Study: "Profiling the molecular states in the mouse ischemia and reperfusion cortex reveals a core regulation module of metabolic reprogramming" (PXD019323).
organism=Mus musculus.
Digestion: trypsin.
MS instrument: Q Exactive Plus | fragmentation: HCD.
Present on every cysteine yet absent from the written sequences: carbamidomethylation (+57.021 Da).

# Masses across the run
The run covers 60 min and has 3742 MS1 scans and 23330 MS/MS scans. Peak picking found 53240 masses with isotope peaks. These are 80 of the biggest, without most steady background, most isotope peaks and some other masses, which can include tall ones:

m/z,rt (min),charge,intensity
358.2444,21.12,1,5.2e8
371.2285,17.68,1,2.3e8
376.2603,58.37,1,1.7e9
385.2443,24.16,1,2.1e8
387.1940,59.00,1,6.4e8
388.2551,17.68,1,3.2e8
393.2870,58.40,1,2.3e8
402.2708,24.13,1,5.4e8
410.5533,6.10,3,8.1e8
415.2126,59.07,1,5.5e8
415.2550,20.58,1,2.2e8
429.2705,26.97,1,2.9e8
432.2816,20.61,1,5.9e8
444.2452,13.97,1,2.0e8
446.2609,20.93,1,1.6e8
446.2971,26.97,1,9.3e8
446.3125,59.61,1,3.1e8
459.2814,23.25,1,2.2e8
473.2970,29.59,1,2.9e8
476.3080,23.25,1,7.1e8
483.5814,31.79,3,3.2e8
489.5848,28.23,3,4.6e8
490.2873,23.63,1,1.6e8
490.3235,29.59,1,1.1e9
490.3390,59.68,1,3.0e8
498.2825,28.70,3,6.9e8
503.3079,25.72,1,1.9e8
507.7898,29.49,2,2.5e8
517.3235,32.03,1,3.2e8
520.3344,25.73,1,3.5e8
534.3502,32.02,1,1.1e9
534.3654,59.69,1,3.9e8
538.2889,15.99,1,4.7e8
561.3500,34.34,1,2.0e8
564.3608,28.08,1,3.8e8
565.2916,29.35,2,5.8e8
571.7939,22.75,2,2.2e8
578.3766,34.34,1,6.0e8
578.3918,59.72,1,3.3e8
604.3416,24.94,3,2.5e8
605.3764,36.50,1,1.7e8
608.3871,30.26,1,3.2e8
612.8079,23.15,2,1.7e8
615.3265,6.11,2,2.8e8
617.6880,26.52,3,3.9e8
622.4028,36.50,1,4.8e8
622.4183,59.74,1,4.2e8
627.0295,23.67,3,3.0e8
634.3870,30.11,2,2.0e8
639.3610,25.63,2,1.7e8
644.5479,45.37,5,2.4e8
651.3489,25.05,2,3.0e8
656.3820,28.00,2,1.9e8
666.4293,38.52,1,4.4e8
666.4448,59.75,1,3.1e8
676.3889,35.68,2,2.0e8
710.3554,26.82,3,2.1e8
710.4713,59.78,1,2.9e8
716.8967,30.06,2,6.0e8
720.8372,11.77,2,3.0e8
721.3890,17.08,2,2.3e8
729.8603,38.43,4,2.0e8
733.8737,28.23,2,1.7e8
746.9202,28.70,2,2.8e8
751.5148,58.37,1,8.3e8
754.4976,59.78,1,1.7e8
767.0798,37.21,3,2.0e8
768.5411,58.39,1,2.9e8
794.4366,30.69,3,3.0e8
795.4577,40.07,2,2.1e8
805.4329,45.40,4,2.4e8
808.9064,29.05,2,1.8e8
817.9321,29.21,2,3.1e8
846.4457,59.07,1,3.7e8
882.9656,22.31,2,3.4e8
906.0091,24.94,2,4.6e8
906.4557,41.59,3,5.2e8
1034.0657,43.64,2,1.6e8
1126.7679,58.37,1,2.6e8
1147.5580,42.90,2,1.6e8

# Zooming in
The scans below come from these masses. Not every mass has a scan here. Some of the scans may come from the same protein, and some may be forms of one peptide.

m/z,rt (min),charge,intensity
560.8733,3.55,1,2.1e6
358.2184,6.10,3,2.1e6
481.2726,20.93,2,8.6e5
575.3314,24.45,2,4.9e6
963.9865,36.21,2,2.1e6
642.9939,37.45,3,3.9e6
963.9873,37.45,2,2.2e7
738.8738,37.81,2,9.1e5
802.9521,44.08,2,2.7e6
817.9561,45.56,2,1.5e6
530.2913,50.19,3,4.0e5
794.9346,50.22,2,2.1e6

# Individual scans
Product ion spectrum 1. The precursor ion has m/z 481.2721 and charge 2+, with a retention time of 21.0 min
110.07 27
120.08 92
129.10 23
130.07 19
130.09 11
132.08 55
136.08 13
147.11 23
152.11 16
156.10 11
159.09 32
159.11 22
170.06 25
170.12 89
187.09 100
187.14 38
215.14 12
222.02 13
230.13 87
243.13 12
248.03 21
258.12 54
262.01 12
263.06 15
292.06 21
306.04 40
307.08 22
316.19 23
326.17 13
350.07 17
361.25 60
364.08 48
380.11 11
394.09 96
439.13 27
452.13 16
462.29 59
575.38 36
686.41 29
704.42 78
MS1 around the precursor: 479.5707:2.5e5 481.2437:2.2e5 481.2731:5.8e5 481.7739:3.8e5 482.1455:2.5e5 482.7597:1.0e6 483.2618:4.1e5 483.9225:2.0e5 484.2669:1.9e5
Ions assigned: y1 147.11, y2 361.25, y3 462.29, y4 575.38, y5 704.42, b2 258.12, y1-H2O 129.10, y1-NH3 130.09, y5-H2O 686.41, a2 230.13, imm. W 159.09
Sequences that fit:
1. AWEITK[hydroxyisobutyryl]K: probable
Source protein: Glycogen phosphorylase, brain form (Pygb, Q8CI94) (or a close relative)

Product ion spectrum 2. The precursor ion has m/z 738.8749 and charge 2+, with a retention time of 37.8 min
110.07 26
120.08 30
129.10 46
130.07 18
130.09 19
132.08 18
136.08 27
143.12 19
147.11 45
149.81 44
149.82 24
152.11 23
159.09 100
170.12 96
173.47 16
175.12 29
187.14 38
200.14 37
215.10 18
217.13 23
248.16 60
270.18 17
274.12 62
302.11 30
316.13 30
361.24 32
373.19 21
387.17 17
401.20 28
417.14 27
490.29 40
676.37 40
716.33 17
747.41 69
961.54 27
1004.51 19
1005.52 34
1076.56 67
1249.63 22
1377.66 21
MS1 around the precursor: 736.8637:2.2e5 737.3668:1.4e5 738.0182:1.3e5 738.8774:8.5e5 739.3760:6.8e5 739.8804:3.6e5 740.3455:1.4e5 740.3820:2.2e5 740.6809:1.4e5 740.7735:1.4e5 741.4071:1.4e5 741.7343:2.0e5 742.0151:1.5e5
Ions assigned: y1 147.11, y2 248.16, y3 361.24, y4 490.29, y5 676.37, y6 747.41, y7 961.54, y8 1076.56, y10 1377.66, b2 215.10, y1-H2O 129.10, y1-NH3 130.09, a3 373.19, int(DW-CO) 274.12, int(DW) 302.11, int(WE) 316.13, int(AWE) 387.17, int(DK[hydroxyisobutyryl]A) 401.20, int(DWD) 417.14, imm. W 159.09
Sequences that fit:
1. VDWDK[hydroxyisobutyryl]AWEITK: probable
Source protein: Glycogen phosphorylase, brain form (Pygb, Q8CI94)

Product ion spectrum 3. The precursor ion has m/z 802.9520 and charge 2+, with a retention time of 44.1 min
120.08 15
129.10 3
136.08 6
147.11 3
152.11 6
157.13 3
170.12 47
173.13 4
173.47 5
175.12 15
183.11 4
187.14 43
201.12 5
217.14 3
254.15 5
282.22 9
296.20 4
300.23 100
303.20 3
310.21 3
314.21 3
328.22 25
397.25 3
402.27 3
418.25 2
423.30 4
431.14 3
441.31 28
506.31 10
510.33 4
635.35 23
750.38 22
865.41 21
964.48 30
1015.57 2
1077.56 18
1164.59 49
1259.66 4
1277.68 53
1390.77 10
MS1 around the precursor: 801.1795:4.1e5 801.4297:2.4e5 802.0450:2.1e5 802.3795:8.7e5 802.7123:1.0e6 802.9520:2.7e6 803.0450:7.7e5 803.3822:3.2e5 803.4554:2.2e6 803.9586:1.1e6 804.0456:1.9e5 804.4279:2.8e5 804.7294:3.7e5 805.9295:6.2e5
Ions assigned: y1 175.12, y4 506.31, y5 635.35, y6 750.38, y7 865.41, y8 964.48, y9 1077.56, y10 1164.59, y11 1277.68, y12 1390.77, b2 328.22, b3 441.31, y3-NH3 418.25, y11-H2O 1259.66, b2-H2O 310.21, b3-H2O 423.30, b4-H2O 510.33, a1 187.14, a2 300.23, int(LS-CO) 173.13, int(LS-H2O) 183.11, int(LS) 201.12, int(LLS-H2O) 296.20, int(LLS) 314.21, int(DDEA) 431.14, imm. F 120.08
Sequences that fit:
1. K[hydroxyisobutyryl]LLSLVDDEAFIR: probable
Source protein: Glycogen phosphorylase, brain form (Pygb, Q8CI94)

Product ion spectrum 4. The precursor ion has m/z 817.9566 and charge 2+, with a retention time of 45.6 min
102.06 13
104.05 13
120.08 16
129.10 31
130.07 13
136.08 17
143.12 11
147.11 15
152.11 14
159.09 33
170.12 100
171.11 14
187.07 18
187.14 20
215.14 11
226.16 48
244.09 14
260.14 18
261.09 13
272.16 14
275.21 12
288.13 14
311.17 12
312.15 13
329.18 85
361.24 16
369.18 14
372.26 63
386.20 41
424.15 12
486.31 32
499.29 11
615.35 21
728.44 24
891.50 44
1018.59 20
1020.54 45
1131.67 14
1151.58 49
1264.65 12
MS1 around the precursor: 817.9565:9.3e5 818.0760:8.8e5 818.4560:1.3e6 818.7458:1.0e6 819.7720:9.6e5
Ions assigned: y1 147.11, y2 361.24, y8 1018.59, y9 1131.67, b2 171.11, y1-H2O 129.10, a2 143.12, a3 272.16, imm. E 102.06, imm. F 120.08
Sequences that fit:
1. IGEGFLTDLSQLK[hydroxyisobutyryl]K: outside chance
Source protein: Glycogen phosphorylase, brain form (Pygb, Q8CI94), if the peptide is right

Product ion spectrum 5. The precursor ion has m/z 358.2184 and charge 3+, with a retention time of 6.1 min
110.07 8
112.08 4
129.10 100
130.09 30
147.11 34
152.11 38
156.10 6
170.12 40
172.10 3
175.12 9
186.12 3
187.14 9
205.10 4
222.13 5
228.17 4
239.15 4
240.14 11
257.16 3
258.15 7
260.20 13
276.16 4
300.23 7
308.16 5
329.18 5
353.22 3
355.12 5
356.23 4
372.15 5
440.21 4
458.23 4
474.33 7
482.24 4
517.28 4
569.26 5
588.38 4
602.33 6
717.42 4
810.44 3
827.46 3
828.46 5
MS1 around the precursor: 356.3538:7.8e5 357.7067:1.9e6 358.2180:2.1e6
Ions assigned: y1 147.11, y2 260.20, y3 474.33, y4 588.38, y5 717.42, b2 228.17, b3 356.23, y1-H2O 129.10, y1-NH3 130.09, y6-H2O 827.46, y6-NH3 828.46, int(QEN) 372.15, int(ENK[hydroxyisobutyryl]-H2O) 440.21, int(ENK[hydroxyisobutyryl]) 458.23
Sequences that fit:
1. VKQENK[hydroxyisobutyryl]LK: probable
Source protein: Glycogen phosphorylase, brain form (Pygb, Q8CI94) (or a close relative)

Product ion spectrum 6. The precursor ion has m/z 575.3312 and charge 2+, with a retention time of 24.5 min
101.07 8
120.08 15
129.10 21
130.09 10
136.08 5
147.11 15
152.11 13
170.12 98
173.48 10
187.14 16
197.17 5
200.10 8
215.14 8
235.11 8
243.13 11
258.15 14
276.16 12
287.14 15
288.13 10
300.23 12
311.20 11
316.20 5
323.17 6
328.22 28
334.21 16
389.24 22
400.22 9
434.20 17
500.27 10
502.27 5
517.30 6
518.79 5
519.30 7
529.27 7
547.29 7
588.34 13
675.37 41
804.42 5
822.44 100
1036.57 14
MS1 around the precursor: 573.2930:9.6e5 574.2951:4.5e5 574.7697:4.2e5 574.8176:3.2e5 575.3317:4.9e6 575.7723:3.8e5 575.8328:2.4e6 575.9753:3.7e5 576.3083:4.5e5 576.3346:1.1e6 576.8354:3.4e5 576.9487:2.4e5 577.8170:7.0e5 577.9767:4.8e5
Ions assigned: y1 147.11, y2 276.16, y3 389.24, y4 517.30, y5 588.34, y6 675.37, y7 822.44, y8 1036.57, y8 2+ 518.79, b2 328.22, y1-H2O 129.10, y1-NH3 130.09, y2-H2O 258.15, y4-NH3 500.27, y7-H2O 804.42, b2-NH3 311.20, a2 300.23, int(AQ) 200.10, int(LE-CO) 215.14, int(FS) 235.11, int(LE) 243.13, int(SAQ) 287.14, int(SAQL) 400.22, int(FSAQ) 434.20, imm. Q 101.07, imm. F 120.08
Sequences that fit:
1. LK[hydroxyisobutyryl]FSAQLEK: probable
Source protein: Glycogen phosphorylase, brain form (Pygb, Q8CI94)

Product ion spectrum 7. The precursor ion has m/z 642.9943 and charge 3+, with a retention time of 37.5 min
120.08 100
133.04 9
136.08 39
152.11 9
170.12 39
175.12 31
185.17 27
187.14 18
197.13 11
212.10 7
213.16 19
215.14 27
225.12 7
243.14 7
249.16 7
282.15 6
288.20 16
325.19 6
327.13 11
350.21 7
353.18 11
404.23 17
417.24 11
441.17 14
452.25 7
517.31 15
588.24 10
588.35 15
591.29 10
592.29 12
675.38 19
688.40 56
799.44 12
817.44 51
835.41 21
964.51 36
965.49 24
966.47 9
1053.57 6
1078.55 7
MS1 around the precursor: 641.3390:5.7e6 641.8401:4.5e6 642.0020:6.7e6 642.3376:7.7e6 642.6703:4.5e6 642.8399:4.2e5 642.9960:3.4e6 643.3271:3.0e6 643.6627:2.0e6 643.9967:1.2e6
Ions assigned: y1 175.12, y2 288.20, y3 417.24, y5 688.40, y6 817.44, y7 964.51, b2 213.16, y6-H2O 799.44, a2 185.17, int(PN) 212.10, int(EL-CO) 215.14, int(EL-H2O) 225.12, int(EL) 243.14, int(PND) 327.13, int(PNDN) 441.17, int(PNDNF) 588.24, imm. F 120.08, imm. Y 136.08
Sequences that fit:
1. VLYPNDNFFEGK[hydroxyisobutyryl]ELR: probable
Source protein: Glycogen phosphorylase, brain form (Pygb, Q8CI94) (or a close relative)

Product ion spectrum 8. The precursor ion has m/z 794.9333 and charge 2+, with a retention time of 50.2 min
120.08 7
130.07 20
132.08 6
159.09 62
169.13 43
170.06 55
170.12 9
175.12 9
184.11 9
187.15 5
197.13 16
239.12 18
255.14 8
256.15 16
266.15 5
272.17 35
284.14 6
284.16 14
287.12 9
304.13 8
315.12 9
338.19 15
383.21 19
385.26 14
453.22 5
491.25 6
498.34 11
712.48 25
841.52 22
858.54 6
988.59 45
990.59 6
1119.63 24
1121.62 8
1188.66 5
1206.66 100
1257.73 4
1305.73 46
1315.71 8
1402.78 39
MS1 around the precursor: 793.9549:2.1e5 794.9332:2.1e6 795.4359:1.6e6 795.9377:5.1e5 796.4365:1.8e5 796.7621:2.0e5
Ions assigned: y1 175.12, y2 272.17, y3 385.26, y4 498.34, y5 712.48, y6 841.52, y7 988.59, y8 1119.63, y9 1206.66, y10 1305.73, y11 1402.78, b3 383.21, y2-NH3 255.14, y9-H2O 1188.66, a2 256.15, int(PV-CO) 169.13, int(PV) 197.13, int(PVS-H2O) 266.15, int(PVS) 284.16, int(FEK[hydroxyisobutyryl]) 491.25, imm. F 120.08, imm. W 159.09
Sequences that fit:
1. WPVSMFEK[hydroxyisobutyryl]LLPR: probable
Source protein: Glycogen phosphorylase, brain form (Pygb, Q8CI94)

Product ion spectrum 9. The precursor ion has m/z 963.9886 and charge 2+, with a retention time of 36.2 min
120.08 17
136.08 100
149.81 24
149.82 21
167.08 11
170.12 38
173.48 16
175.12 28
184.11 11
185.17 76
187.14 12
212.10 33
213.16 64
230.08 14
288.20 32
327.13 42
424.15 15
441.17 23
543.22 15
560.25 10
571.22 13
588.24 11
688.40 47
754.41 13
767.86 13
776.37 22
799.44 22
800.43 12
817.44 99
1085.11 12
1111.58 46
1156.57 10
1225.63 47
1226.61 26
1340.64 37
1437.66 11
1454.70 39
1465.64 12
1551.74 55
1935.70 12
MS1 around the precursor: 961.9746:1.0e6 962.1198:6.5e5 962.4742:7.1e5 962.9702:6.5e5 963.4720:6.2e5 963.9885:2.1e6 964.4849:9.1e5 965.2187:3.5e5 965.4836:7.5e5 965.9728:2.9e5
Same neutral mass as scan 7, in a different charge state. Shared peaks include scan 7's b2, y1, y2, y5 and y6.
Ions assigned: y1 175.12, y2 288.20, y5 688.40, y6 817.44, y8 1111.58, y9 1225.63, y10 1340.64, y11 1454.70, y12 1551.74, y12 2+ 776.37, b2 213.16, y6-H2O 799.44, y6-NH3 800.43, y11-NH3 1437.66, y12-NH3 2+ 767.86, a2 185.17, int(PN-CO) 184.11, int(PN) 212.10, int(ND) 230.08, int(PND) 327.13, int(PNDN) 441.17, int(PNDNF) 588.24, imm. F 120.08, imm. Y 136.08
Sequences that fit:
1. VLYPNDNFFEGK[hydroxyisobutyryl]ELR: probable
Source protein: Glycogen phosphorylase, brain form (Pygb, Q8CI94) (or a close relative)

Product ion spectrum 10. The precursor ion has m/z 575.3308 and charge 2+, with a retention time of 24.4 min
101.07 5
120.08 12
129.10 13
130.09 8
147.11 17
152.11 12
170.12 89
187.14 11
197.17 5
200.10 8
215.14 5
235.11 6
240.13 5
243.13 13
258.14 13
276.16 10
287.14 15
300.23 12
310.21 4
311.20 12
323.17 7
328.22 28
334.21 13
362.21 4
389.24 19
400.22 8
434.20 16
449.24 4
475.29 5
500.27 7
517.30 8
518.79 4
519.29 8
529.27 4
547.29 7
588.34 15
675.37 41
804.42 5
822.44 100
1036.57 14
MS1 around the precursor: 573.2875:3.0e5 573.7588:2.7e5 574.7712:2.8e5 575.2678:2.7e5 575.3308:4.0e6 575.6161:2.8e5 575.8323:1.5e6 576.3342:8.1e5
The same precursor as scan 6 and at about the same time. The peaks in common include that scan's y2, y3, y4, y5, y6, y7, y8 and y8 2+.
Ions assigned: y1 147.11, y2 276.16, y3 389.24, y4 517.30, y5 588.34, y6 675.37, y7 822.44, y8 1036.57, y8 2+ 518.79, b2 328.22, b3 475.29, y1-H2O 129.10, y1-NH3 130.09, y2-H2O 258.14, y4-NH3 500.27, b2-H2O 310.21, b2-NH3 311.20, a2 300.23, int(AQ) 200.10, int(LE-CO) 215.14, int(FS) 235.11, int(LE) 243.13, int(SAQ) 287.14, int(K[hydroxyisobutyryl]F-CO) 334.21, int(K[hydroxyisobutyryl]F) 362.21, int(SAQL) 400.22, int(FSAQ) 434.20, int(K[hydroxyisobutyryl]FS) 449.24, imm. Q 101.07, imm. F 120.08
Sequences that fit:
1. LK[hydroxyisobutyryl]FSAQLEK: probable
Source protein: Glycogen phosphorylase, brain form (Pygb, Q8CI94)

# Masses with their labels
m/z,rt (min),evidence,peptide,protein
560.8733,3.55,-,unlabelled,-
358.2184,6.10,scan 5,VKQENK[hydroxyisobutyryl]LK,Pygb (or a close relative)
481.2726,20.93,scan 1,AWEITK[hydroxyisobutyryl]K,Pygb (or a close relative)
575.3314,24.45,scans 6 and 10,LK[hydroxyisobutyryl]FSAQLEK,Pygb
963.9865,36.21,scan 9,VLYPNDNFFEGK[hydroxyisobutyryl]ELR,Pygb (or a close relative)
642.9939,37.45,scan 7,VLYPNDNFFEGK[hydroxyisobutyryl]ELR,Pygb (or a close relative)
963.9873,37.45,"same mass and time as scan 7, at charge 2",VLYPNDNFFEGK[hydroxyisobutyryl]ELR,Pygb (or a close relative)
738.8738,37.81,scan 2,VDWDK[hydroxyisobutyryl]AWEITK,Pygb
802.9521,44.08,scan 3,K[hydroxyisobutyryl]LLSLVDDEAFIR,Pygb
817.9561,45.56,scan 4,IGEGFLTDLSQLK[hydroxyisobutyryl]K (only a guess),"Pygb, if the peptide is right"
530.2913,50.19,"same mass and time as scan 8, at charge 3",WPVSMFEK[hydroxyisobutyryl]LLPR,Pygb
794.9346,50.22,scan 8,WPVSMFEK[hydroxyisobutyryl]LLPR,Pygb

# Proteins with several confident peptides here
- Scans 1, 2, 3, 5, 6, 7, 8, 9 and 10: 7 peptides of Glycogen phosphorylase, brain form (Pygb, Q8CI94). These scans cover residues 279-293, 360-371, 388-399, 521-533 and 538-552 of its 843 residues. 3 of the peptides could also come from a close relative. Scan 4 may belong here too.